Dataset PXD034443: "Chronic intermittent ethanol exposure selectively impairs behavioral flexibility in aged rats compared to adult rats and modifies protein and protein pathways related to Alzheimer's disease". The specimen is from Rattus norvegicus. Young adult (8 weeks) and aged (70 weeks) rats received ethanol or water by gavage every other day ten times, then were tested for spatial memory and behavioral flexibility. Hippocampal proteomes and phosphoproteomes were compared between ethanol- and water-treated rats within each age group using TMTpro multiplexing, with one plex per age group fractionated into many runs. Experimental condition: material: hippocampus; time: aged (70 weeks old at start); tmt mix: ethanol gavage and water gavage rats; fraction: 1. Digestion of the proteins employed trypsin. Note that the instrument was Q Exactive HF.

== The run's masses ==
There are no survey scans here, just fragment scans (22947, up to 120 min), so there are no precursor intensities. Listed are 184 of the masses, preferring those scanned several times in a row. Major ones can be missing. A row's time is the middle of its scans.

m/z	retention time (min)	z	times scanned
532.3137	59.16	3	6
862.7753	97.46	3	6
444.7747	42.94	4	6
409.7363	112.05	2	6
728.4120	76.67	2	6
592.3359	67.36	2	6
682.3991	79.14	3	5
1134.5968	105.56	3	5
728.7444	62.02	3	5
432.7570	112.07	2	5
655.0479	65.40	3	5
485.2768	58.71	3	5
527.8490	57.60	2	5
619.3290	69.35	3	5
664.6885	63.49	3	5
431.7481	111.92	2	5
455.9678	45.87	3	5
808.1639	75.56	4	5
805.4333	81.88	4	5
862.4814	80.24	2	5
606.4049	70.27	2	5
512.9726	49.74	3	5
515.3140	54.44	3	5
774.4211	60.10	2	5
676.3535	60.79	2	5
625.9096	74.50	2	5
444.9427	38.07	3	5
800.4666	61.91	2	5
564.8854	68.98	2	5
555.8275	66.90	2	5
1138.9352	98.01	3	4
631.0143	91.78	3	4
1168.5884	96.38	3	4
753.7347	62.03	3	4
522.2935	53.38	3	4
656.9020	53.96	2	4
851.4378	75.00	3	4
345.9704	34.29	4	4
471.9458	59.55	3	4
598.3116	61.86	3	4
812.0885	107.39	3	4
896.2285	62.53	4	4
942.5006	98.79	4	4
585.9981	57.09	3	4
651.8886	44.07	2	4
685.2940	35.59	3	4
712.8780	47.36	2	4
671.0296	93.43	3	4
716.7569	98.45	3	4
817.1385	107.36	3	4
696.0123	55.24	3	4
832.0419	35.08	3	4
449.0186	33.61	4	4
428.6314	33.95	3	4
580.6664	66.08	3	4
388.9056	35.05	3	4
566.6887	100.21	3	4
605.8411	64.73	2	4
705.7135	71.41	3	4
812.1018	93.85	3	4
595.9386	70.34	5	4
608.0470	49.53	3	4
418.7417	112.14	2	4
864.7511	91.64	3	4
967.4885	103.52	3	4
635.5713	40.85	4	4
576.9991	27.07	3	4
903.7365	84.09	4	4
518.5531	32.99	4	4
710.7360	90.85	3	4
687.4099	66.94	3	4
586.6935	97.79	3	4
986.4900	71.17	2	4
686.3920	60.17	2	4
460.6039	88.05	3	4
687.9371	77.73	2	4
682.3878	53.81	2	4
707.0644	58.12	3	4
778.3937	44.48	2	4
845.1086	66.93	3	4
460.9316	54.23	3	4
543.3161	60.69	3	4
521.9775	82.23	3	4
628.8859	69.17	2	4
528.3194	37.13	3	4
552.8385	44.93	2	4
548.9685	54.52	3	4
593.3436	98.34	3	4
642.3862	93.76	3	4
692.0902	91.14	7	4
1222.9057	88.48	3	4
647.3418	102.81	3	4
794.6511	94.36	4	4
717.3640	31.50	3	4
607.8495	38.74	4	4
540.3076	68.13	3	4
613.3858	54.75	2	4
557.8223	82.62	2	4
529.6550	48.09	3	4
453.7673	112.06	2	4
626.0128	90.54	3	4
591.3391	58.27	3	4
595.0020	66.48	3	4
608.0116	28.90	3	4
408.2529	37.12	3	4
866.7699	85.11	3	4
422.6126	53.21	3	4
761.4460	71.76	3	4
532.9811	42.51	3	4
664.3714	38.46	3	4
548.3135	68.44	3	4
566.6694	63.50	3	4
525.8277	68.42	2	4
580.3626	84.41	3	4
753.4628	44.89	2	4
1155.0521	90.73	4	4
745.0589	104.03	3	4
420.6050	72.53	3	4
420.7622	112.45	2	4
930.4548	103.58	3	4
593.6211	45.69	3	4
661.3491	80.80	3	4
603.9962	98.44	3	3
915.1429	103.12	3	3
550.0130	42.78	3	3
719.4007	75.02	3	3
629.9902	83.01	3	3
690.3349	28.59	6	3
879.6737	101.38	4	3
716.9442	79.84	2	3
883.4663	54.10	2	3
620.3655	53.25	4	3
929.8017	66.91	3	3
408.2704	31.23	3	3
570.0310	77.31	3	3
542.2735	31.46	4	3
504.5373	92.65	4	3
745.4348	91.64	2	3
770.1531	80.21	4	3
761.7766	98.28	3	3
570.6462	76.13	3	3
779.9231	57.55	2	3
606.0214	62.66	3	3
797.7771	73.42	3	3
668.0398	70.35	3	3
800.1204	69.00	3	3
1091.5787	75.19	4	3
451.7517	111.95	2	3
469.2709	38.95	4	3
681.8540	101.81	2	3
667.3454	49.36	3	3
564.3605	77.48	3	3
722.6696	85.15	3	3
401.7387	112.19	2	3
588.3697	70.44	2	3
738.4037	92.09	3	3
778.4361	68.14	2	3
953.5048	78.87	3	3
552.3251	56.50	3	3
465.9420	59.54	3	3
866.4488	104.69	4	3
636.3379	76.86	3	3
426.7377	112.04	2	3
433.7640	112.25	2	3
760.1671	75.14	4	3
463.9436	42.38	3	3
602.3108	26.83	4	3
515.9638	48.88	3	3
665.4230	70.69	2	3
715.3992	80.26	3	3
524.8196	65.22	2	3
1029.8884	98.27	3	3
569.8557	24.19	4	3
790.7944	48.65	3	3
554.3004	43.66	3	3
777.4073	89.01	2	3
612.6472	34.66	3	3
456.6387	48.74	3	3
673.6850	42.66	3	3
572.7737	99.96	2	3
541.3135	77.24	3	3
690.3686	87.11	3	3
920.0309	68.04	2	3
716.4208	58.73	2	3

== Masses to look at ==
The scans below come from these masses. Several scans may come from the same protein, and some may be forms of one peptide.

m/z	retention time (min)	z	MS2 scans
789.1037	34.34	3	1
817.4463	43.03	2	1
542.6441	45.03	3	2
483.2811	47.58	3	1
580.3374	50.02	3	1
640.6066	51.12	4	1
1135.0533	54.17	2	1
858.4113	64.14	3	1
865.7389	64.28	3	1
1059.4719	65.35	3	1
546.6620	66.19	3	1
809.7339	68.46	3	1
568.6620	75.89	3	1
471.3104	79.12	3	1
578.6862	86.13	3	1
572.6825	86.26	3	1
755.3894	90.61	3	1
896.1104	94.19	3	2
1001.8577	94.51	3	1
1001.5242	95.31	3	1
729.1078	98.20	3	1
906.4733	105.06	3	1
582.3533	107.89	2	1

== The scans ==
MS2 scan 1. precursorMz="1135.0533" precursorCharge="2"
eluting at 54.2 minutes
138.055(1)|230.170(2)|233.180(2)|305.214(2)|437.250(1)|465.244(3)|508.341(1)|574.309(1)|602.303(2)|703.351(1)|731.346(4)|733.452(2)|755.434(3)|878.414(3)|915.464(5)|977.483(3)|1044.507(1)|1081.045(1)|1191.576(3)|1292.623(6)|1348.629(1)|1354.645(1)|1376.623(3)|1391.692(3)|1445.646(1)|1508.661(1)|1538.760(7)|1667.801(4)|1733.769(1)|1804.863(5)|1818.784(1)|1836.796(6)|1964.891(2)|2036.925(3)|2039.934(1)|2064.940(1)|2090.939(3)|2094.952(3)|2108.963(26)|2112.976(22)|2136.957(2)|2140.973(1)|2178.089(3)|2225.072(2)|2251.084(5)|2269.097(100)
Ions assigned: y5 = 1044.507, y8 +LFS = 1391.692, y11 +C(cam)PR = 1804.863, b1 +(tmtpro)-C(cam) = 465.244, b4 +C(cam)PR = 878.414, b11 = 1818.784, a1 = 437.250, precursor = 2269.097, cleaved tag = 305.214
Ranked matches:
- (tmtpro)-C(cam)C(cam)PRLFSC(cam)LC(cam)C(cam)K(tmtpro) (0.40)
- other (0.60)
Protein: Tripartite motif-containing 42 (Trim42, Q5PQK3), if the peptide is right

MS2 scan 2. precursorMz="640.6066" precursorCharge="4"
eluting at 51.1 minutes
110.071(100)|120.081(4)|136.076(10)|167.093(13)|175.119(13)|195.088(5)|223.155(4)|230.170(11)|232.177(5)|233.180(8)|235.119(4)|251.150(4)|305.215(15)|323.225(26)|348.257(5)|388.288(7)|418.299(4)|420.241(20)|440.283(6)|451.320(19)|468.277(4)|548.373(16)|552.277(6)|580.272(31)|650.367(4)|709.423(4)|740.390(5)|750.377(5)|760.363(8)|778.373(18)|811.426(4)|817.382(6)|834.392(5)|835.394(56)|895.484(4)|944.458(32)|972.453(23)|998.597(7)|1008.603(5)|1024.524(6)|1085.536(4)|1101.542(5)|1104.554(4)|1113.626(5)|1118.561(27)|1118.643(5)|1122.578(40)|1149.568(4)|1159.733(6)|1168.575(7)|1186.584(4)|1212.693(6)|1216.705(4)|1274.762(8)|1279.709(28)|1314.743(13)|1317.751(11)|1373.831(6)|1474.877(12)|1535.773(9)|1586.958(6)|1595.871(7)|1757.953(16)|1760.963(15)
Ions assigned: y1 +K(tmtpro) = 451.320, y4 +EFK(tmtpro) = 1159.733, y5 +D = 1274.762, y6 +V = 1373.831, y7 +T = 1474.877, b1 +(tmtpro)-D = 420.241, b2 +C(cam) = 580.272, b4 +PT = 778.373, b5 +G = 835.394, b6 +H = 972.453, b7 +L = 1085.536, b8 +T = 1186.584, b4-H2O = 760.363, b5-H2O = 817.382, b8-H2O = 1168.575, a2 = 552.277, a4 = 750.377, a6 = 944.458, int GH-CO = 167.093, int GH = 195.088, int HL-CO = 223.155, int HL = 251.150, int EFK(tmtpro) = 709.423, imm(H) = 110.071, imm(F) = 120.081, cleaved tag = 305.215
Ranked matches:
- (tmtpro)-DC(cam)PTGHLTVDEFK(tmtpro)K(tmtpro) (0.99)
Protein: Hippocalcin-like protein 1 (Hpcal1, P62749)

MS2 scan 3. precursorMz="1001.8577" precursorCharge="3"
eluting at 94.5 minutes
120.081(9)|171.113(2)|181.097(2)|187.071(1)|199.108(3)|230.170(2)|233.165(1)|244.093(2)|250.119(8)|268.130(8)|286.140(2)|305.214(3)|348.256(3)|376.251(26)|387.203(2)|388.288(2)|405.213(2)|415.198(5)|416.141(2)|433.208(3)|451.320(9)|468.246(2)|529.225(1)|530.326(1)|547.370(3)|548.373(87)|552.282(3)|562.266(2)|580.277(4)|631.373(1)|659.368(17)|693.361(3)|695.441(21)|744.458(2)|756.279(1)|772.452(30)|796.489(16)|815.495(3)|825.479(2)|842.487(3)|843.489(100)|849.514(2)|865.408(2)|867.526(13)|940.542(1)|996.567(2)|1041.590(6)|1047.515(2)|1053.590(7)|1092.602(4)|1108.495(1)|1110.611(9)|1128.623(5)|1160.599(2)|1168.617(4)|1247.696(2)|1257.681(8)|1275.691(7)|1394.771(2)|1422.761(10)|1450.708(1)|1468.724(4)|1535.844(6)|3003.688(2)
Ions assigned: y1 +K(tmtpro) = 451.320, y2 +P = 548.373, y3 +F = 695.441, y4 +T = 796.489, y5 +A = 867.526, y6 +E = 996.567, y7 +G = 1053.590, y8 +N(deam) = 1168.617, y11 +GDQ = 1468.724, b1 +(tmtpro)-A = 376.251, b3 +PG = 530.326, b4 +E = 659.368, b5 +L = 772.452, b6 +A = 843.489, b7 +P = 940.542, b8 +T = 1041.590, b9 +S = 1128.623, b10 +F = 1275.691, b11 +F = 1422.761, b12 +I = 1535.844, y5-H2O = 849.514, y11-H2O = 1450.708, b6-H2O = 825.479, b9-H2O = 1110.611, b10-H2O = 1257.681, a1 = 348.256, a4 = 631.373, a5 = 744.458, a6 = 815.495, a10 = 1247.696, a11 = 1394.771, int IG = 171.113, int PT-H2O = 181.097, int GE = 187.071, int PT = 199.108, int DQ = 244.093, int PTS-H2O = 268.130, int PTS = 286.140, int GDQN(deam) = 416.141, int PTSF = 433.208, int PGELA = 468.246, int PTSFF = 580.277, int PTSFFI = 693.361, imm(F) = 120.081, cleaved tag = 305.214
Ranked matches:
- (tmtpro)-APGELAPTSFFIGDQN(deam)GEATFPK(tmtpro) (0.99)
Protein: Centrosomal protein 170B (Cep170b, D4A1G8)

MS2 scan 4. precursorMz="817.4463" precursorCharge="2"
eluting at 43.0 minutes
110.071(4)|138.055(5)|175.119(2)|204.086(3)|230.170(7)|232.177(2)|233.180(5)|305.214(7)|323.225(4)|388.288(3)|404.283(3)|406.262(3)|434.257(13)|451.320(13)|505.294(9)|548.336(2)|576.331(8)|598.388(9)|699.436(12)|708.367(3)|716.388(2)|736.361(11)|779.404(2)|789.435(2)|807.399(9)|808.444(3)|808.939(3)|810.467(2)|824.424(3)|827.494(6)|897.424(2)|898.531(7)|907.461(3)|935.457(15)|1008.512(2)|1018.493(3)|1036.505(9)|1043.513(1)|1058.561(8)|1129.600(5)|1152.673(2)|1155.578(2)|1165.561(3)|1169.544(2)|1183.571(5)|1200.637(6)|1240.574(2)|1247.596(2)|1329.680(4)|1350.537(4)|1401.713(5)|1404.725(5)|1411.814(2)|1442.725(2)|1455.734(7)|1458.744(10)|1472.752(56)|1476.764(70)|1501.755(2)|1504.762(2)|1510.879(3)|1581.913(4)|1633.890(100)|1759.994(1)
Ions assigned: y1 +K(tmtpro) = 451.320, y2 +F = 598.388, y3 +T = 699.436, y4 +Q = 827.494, y5 +A = 898.531, y6 +C(cam) = 1058.561, y7 +A = 1129.600, y8 +A = 1200.637, b1 +(tmtpro)-E = 434.257, b2 +A = 505.294, b3 +A = 576.331, b4 +C(cam) = 736.361, b5 +A = 807.399, b6 +Q = 935.457, b7 +T = 1036.505, b8 +F = 1183.571, y4-NH3 = 810.467, b7-H2O = 1018.493, b8-H2O = 1165.561, a1 = 406.262, a3 = 548.336, a4 = 708.367, a5 = 779.404, a6 = 907.461, a7 = 1008.512, a8 = 1155.578, precursor-H2O²⁺ = 808.444, precursor-NH3²⁺ = 808.939, precursor = 1633.890, cleaved tag = 305.214
Ranked matches:
- (tmtpro)-EAAC(cam)AQTFK(tmtpro) (0.99)
Protein: Atypical kinase COQ8B, mitochondrial (Coq8b, Q6AY19)

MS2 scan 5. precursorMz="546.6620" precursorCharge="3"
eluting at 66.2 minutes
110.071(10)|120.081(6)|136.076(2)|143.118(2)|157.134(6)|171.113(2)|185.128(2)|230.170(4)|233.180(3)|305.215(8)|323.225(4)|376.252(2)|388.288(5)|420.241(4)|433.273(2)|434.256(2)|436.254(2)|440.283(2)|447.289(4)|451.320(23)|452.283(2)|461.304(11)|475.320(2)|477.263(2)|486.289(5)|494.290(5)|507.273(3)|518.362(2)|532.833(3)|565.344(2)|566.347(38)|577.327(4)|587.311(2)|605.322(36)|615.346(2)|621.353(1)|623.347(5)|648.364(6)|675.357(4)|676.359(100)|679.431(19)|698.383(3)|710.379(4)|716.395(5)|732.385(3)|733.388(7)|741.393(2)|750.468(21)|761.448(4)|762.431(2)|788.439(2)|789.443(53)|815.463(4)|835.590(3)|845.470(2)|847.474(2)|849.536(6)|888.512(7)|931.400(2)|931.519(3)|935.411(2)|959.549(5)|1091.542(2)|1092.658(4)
Ions assigned: y1 +K(tmtpro) = 451.320, y2 +D = 566.347, y3 +L = 679.431, y4 +A = 750.468, y5 +V = 849.536, b1 +(tmtpro)-N(deam) = 420.241, b2 +G = 477.263, b3 +Q = 605.322, b4 +A = 676.359, b5 +L = 789.443, b6 +V = 888.512, b7 +A = 959.549, b3-H2O = 587.311, a3 = 577.327, a4 = 648.364, a5 = 761.448, int VA-CO = 143.118, int AL-CO = 157.134, int VA = 171.113, int AL = 185.128, cleaved tag = 305.215
Ranked matches:
- (tmtpro)-N(deam)GQALVALDK(tmtpro) (0.99)
Protein: Actin-binding LIM protein 2 (Ablim2, Q6KC51)

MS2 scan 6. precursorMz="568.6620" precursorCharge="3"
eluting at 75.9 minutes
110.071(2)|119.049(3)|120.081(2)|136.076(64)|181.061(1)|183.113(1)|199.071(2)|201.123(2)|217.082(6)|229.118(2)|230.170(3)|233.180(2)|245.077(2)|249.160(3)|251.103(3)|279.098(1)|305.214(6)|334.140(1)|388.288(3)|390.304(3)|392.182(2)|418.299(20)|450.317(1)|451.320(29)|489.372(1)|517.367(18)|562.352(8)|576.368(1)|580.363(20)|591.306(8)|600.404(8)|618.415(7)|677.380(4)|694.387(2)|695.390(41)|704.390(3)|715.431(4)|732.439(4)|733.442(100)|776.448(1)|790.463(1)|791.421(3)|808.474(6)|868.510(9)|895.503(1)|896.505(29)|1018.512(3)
Ions assigned: y1 +K(tmtpro) = 451.320, y2 +E = 580.363, y3 +D = 695.390, y4 +L = 808.474, b1 +(tmtpro)-L = 418.299, b2 +V = 517.367, b3 +T = 618.415, b4 +D = 733.442, b5 +Y = 896.505, y2-H2O = 562.352, y3-H2O = 677.380, y4-H2O = 790.463, b3-H2O = 600.404, b4-H2O = 715.431, a1 = 390.304, a2 = 489.372, a5 = 868.510, int VT-H2O = 183.113, int TD-H2O = 199.071, int VT = 201.123, int TD = 217.082, int LD = 229.118, int DE = 245.077, int DY-CO = 251.103, int DY = 279.098, int DYL = 392.182, imm(Y) = 136.076, cleaved tag = 305.214
Ranked matches:
- (tmtpro)-LVTDYLDEK(tmtpro) (0.99)
Protein: Tubulin-specific chaperone D (rCG_35584, A6HLP7)

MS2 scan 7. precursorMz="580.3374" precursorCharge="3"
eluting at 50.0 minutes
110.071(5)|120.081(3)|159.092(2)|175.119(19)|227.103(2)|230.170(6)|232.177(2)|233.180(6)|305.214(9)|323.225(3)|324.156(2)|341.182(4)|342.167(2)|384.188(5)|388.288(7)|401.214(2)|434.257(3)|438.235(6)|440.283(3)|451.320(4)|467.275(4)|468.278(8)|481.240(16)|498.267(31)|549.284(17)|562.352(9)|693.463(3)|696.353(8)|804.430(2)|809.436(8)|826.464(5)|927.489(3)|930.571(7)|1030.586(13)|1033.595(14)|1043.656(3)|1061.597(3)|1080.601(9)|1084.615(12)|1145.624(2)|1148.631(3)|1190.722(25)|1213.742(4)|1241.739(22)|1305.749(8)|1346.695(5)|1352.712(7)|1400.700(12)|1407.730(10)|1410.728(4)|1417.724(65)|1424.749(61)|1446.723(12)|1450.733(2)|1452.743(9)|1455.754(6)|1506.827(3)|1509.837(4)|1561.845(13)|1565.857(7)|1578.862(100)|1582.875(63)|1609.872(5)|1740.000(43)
Ions assigned: y1 +R = 175.119, y3 +PE = 401.214, y4 +P = 498.267, y5 +K(tmtpro) = 930.571, y6 +L = 1043.656, y7 +F = 1190.722, y8 +D = 1305.749, b1 +(tmtpro)-E = 434.257, b2 +D = 549.284, b3 +F = 696.353, b4 +L = 809.436, b5 +K(tmtpro) = 1241.739, y3-NH3 = 384.188, y4-NH3 = 481.240, a5 = 1213.742, int PPE = 324.156, int FLK(tmtpro) = 693.463, imm(F) = 120.081, cleaved tag = 305.214
Ranked matches:
- (tmtpro)-EDFLK(tmtpro)PPER (0.99)
Protein: Adenylate cyclase type 1 (Adcy1, A0ABK0LB28)

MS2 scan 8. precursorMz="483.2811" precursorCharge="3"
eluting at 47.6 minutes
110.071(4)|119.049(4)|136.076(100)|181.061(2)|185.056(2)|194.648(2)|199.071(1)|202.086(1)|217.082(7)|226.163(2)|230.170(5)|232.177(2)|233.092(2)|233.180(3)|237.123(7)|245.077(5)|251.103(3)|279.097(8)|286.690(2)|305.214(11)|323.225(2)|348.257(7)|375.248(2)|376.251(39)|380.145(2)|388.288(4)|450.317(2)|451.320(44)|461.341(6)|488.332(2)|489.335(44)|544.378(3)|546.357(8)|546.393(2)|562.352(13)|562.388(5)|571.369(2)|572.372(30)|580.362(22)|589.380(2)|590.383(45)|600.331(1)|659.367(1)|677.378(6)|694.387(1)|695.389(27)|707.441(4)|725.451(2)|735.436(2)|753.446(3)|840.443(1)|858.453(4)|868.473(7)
Ions assigned: y1 +K(tmtpro) = 451.320, y1²⁺ = 226.163, y2 +E = 580.362, y3 +D = 695.389, y4 +Y = 858.453, b1 +(tmtpro)-A = 376.251, b2 +L = 489.335, b3 +T = 590.383, b4 +Y = 753.446, b5 +D = 868.473, y2-H2O = 562.352, y3-H2O = 677.378, y4-H2O = 840.443, b3-H2O = 572.372, b4-H2O = 735.436, a1 = 348.257, a2 = 461.341, a3 = 562.388, a4 = 725.451, int DE-CO = 217.082, int DE = 245.077, int YD-CO = 251.103, int YD = 279.097, int TYD = 380.145, imm(Y) = 136.076, cleaved tag = 305.214
Ranked matches:
- (tmtpro)-ALTYDEK(tmtpro) (0.99)
Protein: Tubulin-specific chaperone D (rCG_35584, A6HLP7)

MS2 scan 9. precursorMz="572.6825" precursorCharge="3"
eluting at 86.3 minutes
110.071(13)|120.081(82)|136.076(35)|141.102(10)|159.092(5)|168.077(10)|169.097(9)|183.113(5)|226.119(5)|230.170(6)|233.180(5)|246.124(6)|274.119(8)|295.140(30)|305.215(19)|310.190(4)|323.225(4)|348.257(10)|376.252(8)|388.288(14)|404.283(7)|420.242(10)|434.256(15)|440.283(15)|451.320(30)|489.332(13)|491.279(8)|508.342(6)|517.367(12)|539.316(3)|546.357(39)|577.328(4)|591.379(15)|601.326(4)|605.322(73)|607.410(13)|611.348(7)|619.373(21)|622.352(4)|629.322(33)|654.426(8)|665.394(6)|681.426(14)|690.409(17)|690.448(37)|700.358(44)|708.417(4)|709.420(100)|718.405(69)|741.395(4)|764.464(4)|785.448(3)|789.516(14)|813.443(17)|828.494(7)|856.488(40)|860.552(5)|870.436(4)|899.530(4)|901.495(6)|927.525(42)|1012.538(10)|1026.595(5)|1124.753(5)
Ions assigned: y1 +K(tmtpro) = 451.320, y2 +G = 508.342, y3 +T(-h2o) = 591.379, y4 +V = 690.448, y5 +V = 789.516, y6 +A = 860.552, b1 +(tmtpro)-A = 376.252, b2 +L = 489.332, b3 +G = 546.357, b4 +Y = 709.420, b5 +F = 856.488, b6 +A = 927.525, b7 +V = 1026.595, y8-NH3²⁺ = 577.328, a1 = 348.257, a4 = 681.426, a5 = 828.494, a6 = 899.530, int VT(-h2o) = 183.113, imm(F) = 120.081, imm(Y) = 136.076, cleaved tag = 305.215
Ranked matches:
- (tmtpro)-ALGYFAVVT(-h2o)GK(tmtpro) (0.90)
Protein: Dynamin-like GTPase OPA1, mitochondrial (Opa1, Q2TA68)

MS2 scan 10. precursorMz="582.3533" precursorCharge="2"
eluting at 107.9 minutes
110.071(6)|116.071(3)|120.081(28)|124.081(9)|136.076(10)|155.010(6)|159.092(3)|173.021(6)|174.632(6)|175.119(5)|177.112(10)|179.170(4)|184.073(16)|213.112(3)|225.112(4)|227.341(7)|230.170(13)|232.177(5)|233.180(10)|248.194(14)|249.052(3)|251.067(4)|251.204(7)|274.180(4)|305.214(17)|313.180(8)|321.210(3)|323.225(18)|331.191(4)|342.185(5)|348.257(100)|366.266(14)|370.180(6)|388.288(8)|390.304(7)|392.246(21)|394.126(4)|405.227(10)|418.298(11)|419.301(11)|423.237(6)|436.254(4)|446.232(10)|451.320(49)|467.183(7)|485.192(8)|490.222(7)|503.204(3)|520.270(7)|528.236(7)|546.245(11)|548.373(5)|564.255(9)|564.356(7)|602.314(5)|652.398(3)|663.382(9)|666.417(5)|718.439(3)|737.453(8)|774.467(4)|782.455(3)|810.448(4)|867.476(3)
Ions assigned: nothing assigned
Ranked matches: no peptide assigned

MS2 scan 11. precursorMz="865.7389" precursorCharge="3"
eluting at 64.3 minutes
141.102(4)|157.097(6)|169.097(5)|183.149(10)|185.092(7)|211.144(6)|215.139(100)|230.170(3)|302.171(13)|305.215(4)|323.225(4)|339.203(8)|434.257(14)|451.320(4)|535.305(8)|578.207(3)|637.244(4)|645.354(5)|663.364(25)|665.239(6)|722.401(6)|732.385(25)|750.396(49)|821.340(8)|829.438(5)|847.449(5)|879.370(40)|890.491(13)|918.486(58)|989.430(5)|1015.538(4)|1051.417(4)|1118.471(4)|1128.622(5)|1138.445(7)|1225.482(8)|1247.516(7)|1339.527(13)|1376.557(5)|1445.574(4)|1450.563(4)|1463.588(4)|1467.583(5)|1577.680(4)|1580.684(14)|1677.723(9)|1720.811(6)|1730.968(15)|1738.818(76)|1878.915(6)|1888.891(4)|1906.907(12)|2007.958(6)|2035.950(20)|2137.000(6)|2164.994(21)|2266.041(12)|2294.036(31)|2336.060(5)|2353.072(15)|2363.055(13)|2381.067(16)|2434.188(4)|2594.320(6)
Ions assigned: y2 +PV = 215.139, y3 +S = 302.171, y10 = 1051.417, y11 +S = 1138.445, y12 +S = 1225.482, y13 +N = 1339.527, y14 +Q = 1467.583, y16 +PL = 1677.723, b1 +(tmtpro)-E = 434.257, b2 +T = 535.305, b3 +Q = 663.364, b4 +S = 750.396, b5 +P = 847.449, b6 +A = 918.486, b7 +P = 1015.538, b8 +L = 1128.622, b14 = 1738.818, b16 +PA = 1906.907, b17 +E = 2035.950, b18 +E = 2164.994, b19 +E = 2294.036, b20 +S = 2381.067, y14-NH3 = 1450.563, b3-H2O = 645.354, b4-H2O = 732.385, b5-H2O = 829.438, b14-H2O = 1720.811, b16-H2O = 1888.891, b20-H2O = 2363.055, a4 = 722.401, a6 = 890.491, a16 = 1878.915, a17 = 2007.958, a18 = 2137.000, a19 = 2266.041, a20 = 2353.072, int PA-CO = 141.102, int SP-CO = 157.097, int PA = 169.097, int PL-CO = 183.149, int SP = 185.092, int PL = 211.144, int PLQ = 339.203, cleaved tag = 305.215
Ranked matches:
- (tmtpro)-ETQSPAPLQNSSGDPAEEESPV + a sodium ion in place of a proton (+21.982 Da) (site open) (0.90)
Protein: Monocarboxylate transporter 1 (Slc16a1, P53987)

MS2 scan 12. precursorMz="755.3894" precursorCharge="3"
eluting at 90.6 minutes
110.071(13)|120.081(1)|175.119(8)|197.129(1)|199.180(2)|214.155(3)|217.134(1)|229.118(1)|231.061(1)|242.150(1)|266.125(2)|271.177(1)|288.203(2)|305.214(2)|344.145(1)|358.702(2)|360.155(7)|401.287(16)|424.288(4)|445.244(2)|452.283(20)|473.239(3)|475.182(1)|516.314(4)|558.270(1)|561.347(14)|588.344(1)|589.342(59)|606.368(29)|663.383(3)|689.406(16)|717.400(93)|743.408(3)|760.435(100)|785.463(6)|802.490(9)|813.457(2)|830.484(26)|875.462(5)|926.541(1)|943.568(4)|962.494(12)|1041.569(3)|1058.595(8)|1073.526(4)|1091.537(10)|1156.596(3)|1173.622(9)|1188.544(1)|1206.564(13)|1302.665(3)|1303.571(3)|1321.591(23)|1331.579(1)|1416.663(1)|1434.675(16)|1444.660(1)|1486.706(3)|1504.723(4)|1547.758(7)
Ions assigned: y1 +R = 175.119, y2 +L = 288.203, y3 +I = 401.287, y4 +D = 516.314, y5 +F = 663.383, y6 +P = 760.435, y7 +D = 875.462, y8 +S = 962.494, y9 +E = 1091.537, y10 +D = 1206.564, y11 +D = 1321.591, y12 +L = 1434.675, y13 +L = 1547.758, b1 +(tmtpro)-F = 452.283, b2 +H = 589.342, b3 +Q = 717.400, b4 +L = 830.484, b5 +L = 943.568, b6 +D = 1058.595, b7 +D = 1173.622, b8 +E = 1302.665, b10 +SD = 1504.723, y2-NH3 = 271.177, y6-NH3 = 743.408, y8-NH3²⁺ = 473.239, y9-H2O = 1073.526, y10-H2O = 1188.544, y11-H2O = 1303.571, y12-H2O = 1416.663, b4-NH3 = 813.457, b5-NH3 = 926.541, b6-NH3 = 1041.569, b7-NH3 = 1156.596, b10-H2O = 1486.706, a1 = 424.288, a2 = 561.347, a3 = 689.406, a4 = 802.490, int QL-CO = 214.155, int LD = 229.118, int DD = 231.061, int QL = 242.150, int HQ = 266.125, int LDD = 344.145, int DPF = 360.155, int DPFD = 475.182, imm(H) = 110.071, imm(F) = 120.081, cleaved tag = 305.214
Ranked matches:
- (tmtpro)-FHQLLDDESDPFDILR (0.99)
Protein: Intracellular hyaluronan-binding protein 4 (Habp4, A1L1K8)

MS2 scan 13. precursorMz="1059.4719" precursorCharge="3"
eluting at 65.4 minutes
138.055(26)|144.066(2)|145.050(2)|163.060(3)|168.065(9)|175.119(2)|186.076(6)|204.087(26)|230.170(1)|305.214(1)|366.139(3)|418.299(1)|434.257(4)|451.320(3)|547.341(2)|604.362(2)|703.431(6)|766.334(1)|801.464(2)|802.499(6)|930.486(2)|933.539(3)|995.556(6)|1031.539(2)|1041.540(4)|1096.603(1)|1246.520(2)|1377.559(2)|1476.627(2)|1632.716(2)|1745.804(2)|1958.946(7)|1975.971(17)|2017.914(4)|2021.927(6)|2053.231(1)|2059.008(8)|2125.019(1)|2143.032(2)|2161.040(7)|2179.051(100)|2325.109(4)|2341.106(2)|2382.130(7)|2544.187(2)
Ions assigned: y1 +R = 175.119, y6 = 766.334, b1 +(tmtpro)-E = 434.257, b2 +L = 547.341, b3 +G = 604.362, b4 +V = 703.431, b5 +V = 802.499, b6 +M = 933.539, b7 +Y = 1096.603, oxonium HexNAc fragment = 138.055, oxonium HexNAc fragment = 144.066, oxonium HexNAc-2H2O = 168.065, oxonium HexNAc-H2O = 186.076, oxonium HexNAc = 204.087, oxonium HexHexNAc = 366.139, Y0 = 1975.971, Y1 = 2179.051, Y1+Fuc = 2325.109, Y2 = 2382.130, Y3 = 2544.187, cleaved tag = 305.214
Ranked matches:
- (tmtpro)-ELGVVMYN(HexNAc2Hex4Fuc1)C(cam)SC(cam)LAR (0.90)
Protein: 5'-3' exonuclease PLD3 (Pld3, Q5FVH2)

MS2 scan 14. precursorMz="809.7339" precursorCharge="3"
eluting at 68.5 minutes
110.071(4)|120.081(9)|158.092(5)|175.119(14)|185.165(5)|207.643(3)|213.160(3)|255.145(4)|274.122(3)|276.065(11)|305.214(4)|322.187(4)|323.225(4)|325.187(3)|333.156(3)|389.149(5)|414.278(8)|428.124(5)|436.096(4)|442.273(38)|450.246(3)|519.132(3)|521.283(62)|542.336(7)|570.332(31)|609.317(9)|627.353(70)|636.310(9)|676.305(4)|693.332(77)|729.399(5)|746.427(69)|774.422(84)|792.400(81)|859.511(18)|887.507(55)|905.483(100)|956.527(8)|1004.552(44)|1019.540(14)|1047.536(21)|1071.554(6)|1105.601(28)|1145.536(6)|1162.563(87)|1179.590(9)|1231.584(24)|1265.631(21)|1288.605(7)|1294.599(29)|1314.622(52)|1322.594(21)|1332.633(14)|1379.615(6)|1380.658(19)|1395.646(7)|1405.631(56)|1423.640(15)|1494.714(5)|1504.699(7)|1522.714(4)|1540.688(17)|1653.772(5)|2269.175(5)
Ions assigned: y1 +R = 175.119, y2 +F = 322.187, y3 +Q = 450.246, y4 +A = 521.283, y5 +D = 636.310, y6 +G = 693.332, y7 +V = 792.400, y8 +L = 905.483, y9 +V = 1004.552, y10 +T = 1105.601, y11 +C(cam) = 1265.631, y12 +D = 1380.658, y13 +C(cam) = 1540.688, y14 +L = 1653.772, b1 +(tmtpro)-H = 442.273, b2 +Q = 570.332, b3 +G = 627.353, b4 +F = 774.422, b5 +L = 887.507, b6 +C(cam) = 1047.536, b7 +D = 1162.563, b8 +C(cam) = 1322.594, b9 +T = 1423.640, b10 +V = 1522.714, y1-NH3 = 158.092, y6-NH3 = 676.305, b7-NH3 = 1145.536, b9-H2O = 1405.631, b10-H2O = 1504.699, a1 = 414.278, a2 = 542.336, a4 = 746.427, a5 = 859.511, a6 = 1019.540, a8 = 1294.599, a9 = 1395.646, a10 = 1494.714, int VL-CO = 185.165, int VL = 213.160, int LC(cam) = 274.122, int C(cam)D = 276.065, int QGF = 333.156, int LC(cam)D = 389.149, int C(cam)DC(cam) = 436.096, imm(H) = 110.071, imm(F) = 120.081, cleaved tag = 305.214
Ranked matches:
- (tmtpro)-HQGFLC(cam)DC(cam)TVLVGDAQFR (0.99)
Protein: Zinc finger and BTB domain-containing protein 18 (Zbtb18, Q9JKY3)

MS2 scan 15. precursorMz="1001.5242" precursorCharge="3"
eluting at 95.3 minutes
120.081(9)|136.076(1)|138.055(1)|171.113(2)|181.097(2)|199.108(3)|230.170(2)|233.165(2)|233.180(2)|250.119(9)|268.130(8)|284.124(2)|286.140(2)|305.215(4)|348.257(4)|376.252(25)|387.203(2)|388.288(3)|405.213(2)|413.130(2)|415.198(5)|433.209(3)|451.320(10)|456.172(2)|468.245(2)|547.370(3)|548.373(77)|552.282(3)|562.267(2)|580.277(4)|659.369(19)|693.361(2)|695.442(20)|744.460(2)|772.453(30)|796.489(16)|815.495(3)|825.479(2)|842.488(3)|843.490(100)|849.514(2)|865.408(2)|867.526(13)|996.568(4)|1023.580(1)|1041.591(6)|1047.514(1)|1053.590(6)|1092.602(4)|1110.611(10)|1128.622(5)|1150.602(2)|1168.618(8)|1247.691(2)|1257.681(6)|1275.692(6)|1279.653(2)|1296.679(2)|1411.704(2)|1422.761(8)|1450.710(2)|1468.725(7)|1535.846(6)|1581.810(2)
Compared with scan 3, the neutral mass is about 1.00 Da lighter. Recurring here: that scan's b12, y1, y2, y3, y4, y5, y6 and y7.
Ions assigned: y1 +K(tmtpro) = 451.320, y2 +P = 548.373, y3 +F = 695.442, y4 +T = 796.489, y5 +A = 867.526, y6 +E = 996.568, y7 +G = 1053.590, b1 +(tmtpro)-A = 376.252, b4 +PGE = 659.369, b5 +L = 772.453, b6 +A = 843.490, b8 +PT = 1041.591, b9 +S = 1128.622, b10 +F = 1275.692, b11 +F = 1422.761, b12 +I = 1535.846, y5-H2O = 849.514, y8-NH3 = 1150.602, y11-NH3 = 1450.710, b6-H2O = 825.479, b8-H2O = 1023.580, b9-H2O = 1110.611, b10-H2O = 1257.681, a1 = 348.257, a5 = 744.460, a6 = 815.495, a10 = 1247.691, int IG = 171.113, int PT-H2O = 181.097, int PT = 199.108, int PTS-H2O = 268.130, int PGE = 284.124, int PTS = 286.140, int PTSF = 433.209, int PGELA = 468.245, int PTSFF = 580.277, int PTSFFI = 693.361, imm(F) = 120.081, cleaved tag = 305.215
Ranked matches:
- (tmtpro)-APGELAPTSFFIGDQNGEATFPK(tmtpro) (0.90)
Protein: Centrosomal protein 170B (Cep170b, D4A1G8)

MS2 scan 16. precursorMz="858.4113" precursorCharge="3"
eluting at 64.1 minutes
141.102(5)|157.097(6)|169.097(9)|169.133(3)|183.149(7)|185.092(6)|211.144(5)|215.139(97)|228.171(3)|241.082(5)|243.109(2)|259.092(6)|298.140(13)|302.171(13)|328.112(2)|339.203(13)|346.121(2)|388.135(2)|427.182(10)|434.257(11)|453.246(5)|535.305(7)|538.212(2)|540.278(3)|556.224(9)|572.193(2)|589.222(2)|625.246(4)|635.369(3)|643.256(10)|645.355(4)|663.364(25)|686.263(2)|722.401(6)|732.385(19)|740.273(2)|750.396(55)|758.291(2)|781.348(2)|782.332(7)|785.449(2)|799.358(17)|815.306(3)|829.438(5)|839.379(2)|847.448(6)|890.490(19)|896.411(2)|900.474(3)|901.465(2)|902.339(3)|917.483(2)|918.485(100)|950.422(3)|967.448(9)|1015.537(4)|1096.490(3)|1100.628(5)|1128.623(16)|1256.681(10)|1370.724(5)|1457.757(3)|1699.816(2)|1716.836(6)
Relative to scan 11, this peptide measures about 21.98 Da lighter. The peaks in common include that scan's b3, b4, b5, b6, b7, b8, y2 and y3. Shifted by that mass: that scan's b14 to 1716.836.
Ions assigned: y2 +PV = 215.139, y3 +S = 302.171, b1 +(tmtpro)-E = 434.257, b2 +T = 535.305, b3 +Q = 663.364, b4 +S = 750.396, b5 +P = 847.448, b6 +A = 918.485, b7 +P = 1015.537, b8 +L = 1128.623, b9 +Q = 1256.681, b10 +N = 1370.724, b11 +S = 1457.757, b14 +SGD = 1716.836, y8-H2O = 839.379, b3-H2O = 645.355, b4-H2O = 732.385, b5-H2O = 829.438, b6-H2O = 900.474, b6-NH3 = 901.465, b14-NH3 = 1699.816, a3 = 635.369, a4 = 722.401, a6 = 890.490, a8 = 1100.628, int PA-CO = 141.102, int SP-CO = 157.097, int PA = 169.097, int PL-CO = 183.149, int SP = 185.092, int PL = 211.144, int EE-H2O = 241.082, int QN = 243.109, int EE = 259.092, int PAE = 298.140, int PLQ = 339.203, int EEE = 388.135, int PAEE = 427.182, int PLQN = 453.246, int PLQNS = 540.278, int PAEEE = 556.224, int PAEEES = 643.256
Ranked matches:
- (tmtpro)-ETQSPAPLQNSSGDPAEEESPV (0.99)
Protein: Monocarboxylate transporter 1 (Slc16a1, P53987)

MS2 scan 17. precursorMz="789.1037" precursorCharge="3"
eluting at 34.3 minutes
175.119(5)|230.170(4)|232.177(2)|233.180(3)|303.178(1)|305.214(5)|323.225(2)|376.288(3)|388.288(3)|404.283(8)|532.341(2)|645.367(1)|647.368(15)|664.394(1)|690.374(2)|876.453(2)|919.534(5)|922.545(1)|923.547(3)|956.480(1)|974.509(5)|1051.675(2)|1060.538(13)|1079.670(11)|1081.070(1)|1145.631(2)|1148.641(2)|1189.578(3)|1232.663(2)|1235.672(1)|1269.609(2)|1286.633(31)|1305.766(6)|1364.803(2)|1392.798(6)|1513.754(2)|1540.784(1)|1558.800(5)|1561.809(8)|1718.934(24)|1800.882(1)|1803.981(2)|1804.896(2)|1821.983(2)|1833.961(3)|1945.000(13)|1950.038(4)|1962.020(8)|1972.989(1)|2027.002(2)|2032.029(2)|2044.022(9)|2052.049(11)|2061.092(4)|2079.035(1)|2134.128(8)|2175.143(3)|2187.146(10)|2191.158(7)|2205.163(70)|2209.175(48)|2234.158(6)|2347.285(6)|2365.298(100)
Ions assigned: y1 +R = 175.119, y2 +Q = 303.178, y5 +TQI = 645.367, y8 +SGS = 876.453, y10 +SP = 1060.538, y11 +E = 1189.578, y12 +P = 1286.633, y13 +K(tmtpro) = 1718.934, y14 +D = 1833.961, y15 +Q = 1962.020, b1 +(tmtpro)-V = 404.283, b2 +Q = 532.341, b3 +D = 647.368, b4 +K(tmtpro) = 1079.670, b6 +PE = 1305.766, b7 +S = 1392.798, b12 = 1821.983, b13 +Q = 1950.038, y9-NH3 = 956.480, y12-NH3 = 1269.609, y15-NH3 = 1945.000, b12-H2O = 1803.981, a1 = 376.288, a4 = 1051.675, a7 = 1364.803, precursor = 2365.298, cleaved tag = 305.214
Ranked matches:
- (tmtpro)-VQDK(tmtpro)PESPSGSTQIQR (0.99)
Protein: Unconventional myosin-IXb (Myo9b, Q63358)

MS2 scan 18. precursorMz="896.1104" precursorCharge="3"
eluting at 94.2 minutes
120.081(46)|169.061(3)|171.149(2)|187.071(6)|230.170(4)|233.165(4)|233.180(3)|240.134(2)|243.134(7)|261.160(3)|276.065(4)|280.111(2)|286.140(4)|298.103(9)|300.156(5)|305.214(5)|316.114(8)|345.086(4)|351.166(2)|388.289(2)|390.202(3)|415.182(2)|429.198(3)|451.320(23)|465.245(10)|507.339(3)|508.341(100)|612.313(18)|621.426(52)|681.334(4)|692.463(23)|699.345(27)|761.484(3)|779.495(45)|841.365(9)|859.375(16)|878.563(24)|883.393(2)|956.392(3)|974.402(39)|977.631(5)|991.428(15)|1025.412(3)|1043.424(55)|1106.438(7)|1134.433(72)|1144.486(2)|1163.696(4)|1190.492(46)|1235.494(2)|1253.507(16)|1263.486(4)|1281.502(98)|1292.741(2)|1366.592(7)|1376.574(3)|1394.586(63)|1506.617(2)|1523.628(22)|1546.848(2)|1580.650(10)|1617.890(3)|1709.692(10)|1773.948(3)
Ions assigned: y1 +K(tmtpro) = 451.320, y2 +G = 508.341, y3 +L = 621.426, y4 +A = 692.463, y5 +S = 779.495, y6 +V = 878.563, y7 +V = 977.631, y9 +GE = 1163.696, y10 +E = 1292.741, b1 +(tmtpro)-C(cam) = 465.245, b2 +F = 612.313, b3 +S = 699.345, b4 +C(cam) = 859.375, b5 +D = 974.402, b6 +C(cam) = 1134.433, b7 +F = 1281.502, b8 +I = 1394.586, b9 +E = 1523.628, b10 +G = 1580.650, b11 +E = 1709.692, y5-H2O = 761.484, b3-H2O = 681.334, b4-H2O = 841.365, b5-H2O = 956.392, b7-H2O = 1263.486, b8-H2O = 1376.574, a6 = 1106.438, a7 = 1253.507, a8 = 1366.592, int EG-H2O = 169.061, int EG = 187.071, int FI-CO = 233.165, int IE = 243.134, int FI = 261.160, int C(cam)D = 276.065, int GEV = 286.140, int EGE-H2O = 298.103, int IEG = 300.156, int EGE = 316.114, int FIE = 390.202, int EGEV = 415.182, int IEGE = 429.198, imm(F) = 120.081, cleaved tag = 305.214
Ranked matches:
- (tmtpro)-C(cam)FSC(cam)DC(cam)FIEGEVVSALGK(tmtpro) (0.99)
Protein: Actin-binding LIM protein 2 (Ablim2, Q6KC51)

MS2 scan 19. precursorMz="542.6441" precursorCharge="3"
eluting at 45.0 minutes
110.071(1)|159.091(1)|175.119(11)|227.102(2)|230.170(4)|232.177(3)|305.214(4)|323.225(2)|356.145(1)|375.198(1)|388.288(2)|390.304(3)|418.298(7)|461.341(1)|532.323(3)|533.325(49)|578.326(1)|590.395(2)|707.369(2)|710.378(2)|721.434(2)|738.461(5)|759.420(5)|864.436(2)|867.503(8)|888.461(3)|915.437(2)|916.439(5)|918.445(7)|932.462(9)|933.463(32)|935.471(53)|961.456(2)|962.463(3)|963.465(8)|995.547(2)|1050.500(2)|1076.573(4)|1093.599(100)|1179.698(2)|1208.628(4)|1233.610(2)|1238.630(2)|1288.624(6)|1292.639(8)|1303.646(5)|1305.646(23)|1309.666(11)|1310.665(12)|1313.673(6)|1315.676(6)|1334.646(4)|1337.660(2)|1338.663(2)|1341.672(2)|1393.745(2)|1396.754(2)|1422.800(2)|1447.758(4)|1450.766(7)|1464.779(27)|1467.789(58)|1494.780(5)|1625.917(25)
Ions assigned: y1 +R = 175.119, y3 +MK(tmtpro) = 738.461, y4 +E = 867.503, y6 +PE = 1093.599, y7 +D = 1208.628, b1 +(tmtpro)-L = 418.298, b2 +D = 533.325, b4 +PE = 759.420, b5 +E = 888.461, y2-NH3 = 590.395, y3-NH3 = 721.434, y6-NH3 = 1076.573, a1 = 390.304, precursor = 1625.917, int PEE = 356.145, cleaved tag = 305.214
Ranked matches:
- (tmtpro)-LDPEEMK(tmtpro)R (0.99)
Protein: RCG54790, isoform CRA_c (Tomm5, A6IJ86)

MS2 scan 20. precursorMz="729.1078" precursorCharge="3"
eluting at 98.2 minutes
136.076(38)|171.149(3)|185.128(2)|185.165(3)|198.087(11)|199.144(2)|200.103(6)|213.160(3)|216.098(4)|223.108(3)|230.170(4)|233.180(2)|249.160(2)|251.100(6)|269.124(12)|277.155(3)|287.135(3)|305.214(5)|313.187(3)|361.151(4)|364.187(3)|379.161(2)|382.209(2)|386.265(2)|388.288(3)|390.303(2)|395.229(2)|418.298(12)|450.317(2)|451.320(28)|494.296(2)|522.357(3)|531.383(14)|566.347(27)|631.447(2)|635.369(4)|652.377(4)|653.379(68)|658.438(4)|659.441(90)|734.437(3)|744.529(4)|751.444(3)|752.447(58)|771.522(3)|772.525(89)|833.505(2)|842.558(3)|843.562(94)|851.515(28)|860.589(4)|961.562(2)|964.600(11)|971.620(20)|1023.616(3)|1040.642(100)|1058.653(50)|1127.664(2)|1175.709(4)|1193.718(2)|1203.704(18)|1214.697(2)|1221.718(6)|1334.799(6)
Ions assigned: y1 +K(tmtpro) = 451.320, y2 +D = 566.347, y3 +S = 653.379, y4 +V = 752.447, y5 +V = 851.515, y6 +L = 964.600, y7 +Y = 1127.664, y8 +S = 1214.697, b1 +(tmtpro)-I = 418.298, b2 +L = 531.383, b3 +Q = 659.441, b4 +I = 772.525, b5 +A = 843.562, b6 +Q = 971.620, b7 +S = 1058.653, b8 +Y = 1221.718, b9 +L = 1334.799, y3-H2O = 635.369, y4-H2O = 734.437, y5-H2O = 833.505, b7-H2O = 1040.642, b8-H2O = 1203.704, a1 = 390.303, a3 = 631.447, a4 = 744.529, a8 = 1193.718, int VV-CO = 171.149, int IA = 185.128, int LV-CO = 185.165, int QS-H2O = 198.087, int VV = 199.144, int AQ = 200.103, int LV = 213.160, int QS = 216.098, int YL-CO = 249.160, int AQS-H2O = 269.124, int YL = 277.155, int AQS = 287.135, int QIA = 313.187, int QSY-H2O = 361.151, int SYL = 364.187, int QSY = 379.161, imm(Y) = 136.076, cleaved tag = 305.214
Ranked matches:
- (tmtpro)-ILQIAQSYLVVSDK(tmtpro) (0.99)
Protein: Tubulin-specific chaperone D (rCG_35584, A6HLP7)

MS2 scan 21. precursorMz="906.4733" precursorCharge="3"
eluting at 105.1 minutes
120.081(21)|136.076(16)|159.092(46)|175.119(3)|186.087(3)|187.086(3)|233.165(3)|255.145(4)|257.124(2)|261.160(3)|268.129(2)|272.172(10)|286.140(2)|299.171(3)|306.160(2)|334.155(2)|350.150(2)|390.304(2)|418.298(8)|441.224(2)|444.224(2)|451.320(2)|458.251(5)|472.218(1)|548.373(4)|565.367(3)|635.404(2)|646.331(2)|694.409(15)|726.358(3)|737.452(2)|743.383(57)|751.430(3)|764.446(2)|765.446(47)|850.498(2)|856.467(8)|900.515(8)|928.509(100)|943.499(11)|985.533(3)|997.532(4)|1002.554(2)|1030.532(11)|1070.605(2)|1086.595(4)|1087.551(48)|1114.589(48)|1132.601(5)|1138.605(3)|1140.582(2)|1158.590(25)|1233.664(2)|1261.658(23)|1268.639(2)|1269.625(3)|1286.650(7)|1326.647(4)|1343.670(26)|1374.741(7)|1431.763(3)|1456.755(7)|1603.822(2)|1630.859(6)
Ions assigned: y1 +R = 175.119, y2 +P = 272.172, y3 +W = 458.251, y5 +ST = 646.331, y6 +P = 743.383, y7 +I = 856.467, y8 +S = 943.499, y9 +S = 1030.532, y10 +G = 1087.551, y11 +A = 1158.590, y12 +Q = 1286.650, y13 +G = 1343.670, y14 +L = 1456.755, y15 +F = 1603.822, b1 +(tmtpro)-I = 418.298, b2 +F = 565.367, b3 +E = 694.409, b4 +A = 765.446, b5 +Y = 928.509, b6 +W = 1114.589, b7 +F = 1261.658, b8 +L = 1374.741, b9 +G = 1431.763, b11 +QA = 1630.859, y2-NH3 = 255.145, y3-NH3 = 441.224, y6-NH3 = 726.358, y11-H2O = 1140.582, y12-H2O = 1268.639, y12-NH3 = 1269.625, y13-NH3 = 1326.647, a1 = 390.304, a4 = 737.452, a5 = 900.515, a6 = 1086.595, a7 = 1233.664, int GQ = 186.087, int FL-CO = 233.165, int GQA = 257.124, int FL = 261.160, int PST-H2O = 268.129, int PST = 286.140, int LGQ = 299.171, int WF-CO = 306.160, int WF = 334.155, int YW = 350.150, int PSTW = 472.218, imm(F) = 120.081, imm(Y) = 136.076, imm(W) = 159.092
Ranked matches:
- (tmtpro)-IFEAYWFLGQAGSSIPSTWPR (0.99)
Protein: 5'-3' exonuclease PLD3 (Pld3, Q5FVH2)

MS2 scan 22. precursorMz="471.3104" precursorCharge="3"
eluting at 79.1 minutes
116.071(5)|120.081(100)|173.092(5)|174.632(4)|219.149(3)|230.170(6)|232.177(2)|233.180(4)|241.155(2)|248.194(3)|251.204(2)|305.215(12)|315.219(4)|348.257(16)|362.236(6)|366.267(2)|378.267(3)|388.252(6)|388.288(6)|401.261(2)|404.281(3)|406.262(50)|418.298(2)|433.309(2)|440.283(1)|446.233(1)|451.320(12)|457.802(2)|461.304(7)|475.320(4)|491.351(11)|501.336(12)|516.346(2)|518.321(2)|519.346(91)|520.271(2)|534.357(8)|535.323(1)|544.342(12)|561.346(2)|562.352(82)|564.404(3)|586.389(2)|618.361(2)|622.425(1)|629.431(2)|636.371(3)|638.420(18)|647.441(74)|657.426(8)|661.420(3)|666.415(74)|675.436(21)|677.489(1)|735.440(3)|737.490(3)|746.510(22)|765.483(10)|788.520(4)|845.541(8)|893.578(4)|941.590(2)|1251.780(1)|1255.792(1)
Ions assigned: y1 +K(tmtpro) = 451.320, y2 +T(-h2o) = 534.357, y3 +L = 647.441, y4 +V = 746.510, y5 +F = 893.578, b1 +(tmtpro)-T = 406.262, b2 +I = 519.346, b3 +F = 666.415, b4 +V = 765.483, y1-H2O = 433.309, y2-H2O = 516.346, y3-H2O = 629.431, y3-H2O²⁺ = 315.219, b2-H2O = 501.336, a1 = 378.267, a2 = 491.351, a3 = 638.420, a4 = 737.490, imm(F) = 120.081, cleaved tag = 305.215
Ranked matches:
- (tmtpro)-TIFVLT(-h2o)K(tmtpro) (0.90)
Protein: Dynamin-like GTPase OPA1, mitochondrial (Opa1, Q2TA68)

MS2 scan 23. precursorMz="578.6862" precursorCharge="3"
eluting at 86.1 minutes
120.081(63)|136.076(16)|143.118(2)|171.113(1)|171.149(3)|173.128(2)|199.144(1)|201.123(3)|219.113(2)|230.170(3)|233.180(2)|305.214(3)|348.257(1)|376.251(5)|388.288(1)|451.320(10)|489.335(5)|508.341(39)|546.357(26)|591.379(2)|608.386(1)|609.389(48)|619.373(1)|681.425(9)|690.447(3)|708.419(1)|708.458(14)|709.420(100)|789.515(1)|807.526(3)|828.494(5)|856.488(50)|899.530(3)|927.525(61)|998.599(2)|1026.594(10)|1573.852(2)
Against scan 9, the neutral mass is about 18.01 Da heavier. The peaks in common include scan 9's b2, b3, b4, b5, b6, b7, y1 and y2. Moved by the same mass: scan 9's y3 to 609.389, y4 to 708.458, y5 to 807.526.
Ions assigned: y1 +K(tmtpro) = 451.320, y2 +G = 508.341, y3 +T = 609.389, y4 +V = 708.458, y5 +V = 807.526, b1 +(tmtpro)-A = 376.251, b2 +L = 489.335, b3 +G = 546.357, b4 +Y = 709.420, b5 +F = 856.488, b6 +A = 927.525, b7 +V = 1026.594, y3-H2O = 591.379, y4-H2O = 690.447, y5-H2O = 789.515, a1 = 348.257, a4 = 681.425, a5 = 828.494, a6 = 899.530, a7 = 998.599, int LG-CO = 143.118, int LG = 171.113, int VV-CO = 171.149, int VT-CO = 173.128, int VV = 199.144, int VT = 201.123, int FA = 219.113, imm(F) = 120.081, imm(Y) = 136.076, cleaved tag = 305.214
Ranked matches:
- (tmtpro)-ALGYFAVVTGK(tmtpro) (0.99)
Protein: Dynamin-like GTPase OPA1, mitochondrial (Opa1, Q2TA68)

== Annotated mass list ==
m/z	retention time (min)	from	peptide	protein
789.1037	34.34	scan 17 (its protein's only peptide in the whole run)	(tmtpro)-VQDK(tmtpro)PESPSGSTQIQR	Myo9b (rests on one peptide)
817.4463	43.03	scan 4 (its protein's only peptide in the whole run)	(tmtpro)-EAAC(cam)AQTFK(tmtpro)	Coq8b (rests on one peptide)
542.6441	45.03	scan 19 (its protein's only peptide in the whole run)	(tmtpro)-LDPEEMK(tmtpro)R	Tomm5 (rests on one peptide)
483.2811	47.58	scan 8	(tmtpro)-ALTYDEK(tmtpro)	Tubulin-specific chaperone D (A6HLP7)
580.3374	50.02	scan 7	(tmtpro)-EDFLK(tmtpro)PPER	Adcy1
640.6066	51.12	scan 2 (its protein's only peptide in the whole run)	(tmtpro)-DC(cam)PTGHLTVDEFK(tmtpro)K(tmtpro)	Hpcal1 (rests on one peptide)
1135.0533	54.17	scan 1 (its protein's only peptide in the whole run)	(tmtpro)-C(cam)C(cam)PRLFSC(cam)LC(cam)C(cam)K(tmtpro) (only a guess)	Trim42, if the peptide is right (rests on one peptide)
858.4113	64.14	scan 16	(tmtpro)-ETQSPAPLQNSSGDPAEEESPV	Slc16a1
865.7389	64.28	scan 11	(tmtpro)-ETQSPAPLQNSSGDPAEEESPV, carrying a sodium ion in place of a proton (+21.982 Da) at an undetermined site	Slc16a1
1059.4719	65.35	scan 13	(tmtpro)-ELGVVMYN(HexNAc2Hex4Fuc1)C(cam)SC(cam)LAR	Pld3
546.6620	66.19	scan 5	(tmtpro)-N(deam)GQALVALDK(tmtpro)	Ablim2
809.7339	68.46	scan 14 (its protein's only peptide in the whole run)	(tmtpro)-HQGFLC(cam)DC(cam)TVLVGDAQFR	Zbtb18 (rests on one peptide)
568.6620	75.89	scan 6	(tmtpro)-LVTDYLDEK(tmtpro)	Tubulin-specific chaperone D (A6HLP7)
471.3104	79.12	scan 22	(tmtpro)-TIFVLT(-h2o)K(tmtpro)	Opa1
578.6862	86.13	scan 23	(tmtpro)-ALGYFAVVTGK(tmtpro)	Opa1
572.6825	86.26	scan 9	(tmtpro)-ALGYFAVVT(-h2o)GK(tmtpro)	Opa1
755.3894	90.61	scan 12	(tmtpro)-FHQLLDDESDPFDILR	Habp4
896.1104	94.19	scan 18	(tmtpro)-C(cam)FSC(cam)DC(cam)FIEGEVVSALGK(tmtpro)	Ablim2
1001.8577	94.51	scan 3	(tmtpro)-APGELAPTSFFIGDQN(deam)GEATFPK(tmtpro)	Cep170b
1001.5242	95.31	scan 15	(tmtpro)-APGELAPTSFFIGDQNGEATFPK(tmtpro)	Cep170b
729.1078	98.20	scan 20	(tmtpro)-ILQIAQSYLVVSDK(tmtpro)	Tubulin-specific chaperone D (A6HLP7)
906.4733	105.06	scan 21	(tmtpro)-IFEAYWFLGQAGSSIPSTWPR	Pld3
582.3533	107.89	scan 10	not assigned	-

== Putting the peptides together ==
- Scans 5 and 18: 2 peptides of Actin-binding LIM protein 2 (Ablim2, Q6KC51). These scans cover residues 83-100 and 162-171 of its 612 residues.
- Scans 6, 8 and 20: 3 peptides of Tubulin-specific chaperone D (rCG_35584, A6HLP7). These scans cover residues 189-202, 449-455 and 619-627 of its 1172 residues.
- Scans 9, 22 and 23: 2 peptides of Dynamin-like GTPase OPA1, mitochondrial (Opa1, Q2TA68). These scans cover residues 462-468 and 495-505 of its 960 residues.
- Scans 13 and 21: 2 peptides of 5'-3' exonuclease PLD3 (Pld3, Q5FVH2). These scans cover residues 227-240 and 245-265 of its 488 residues.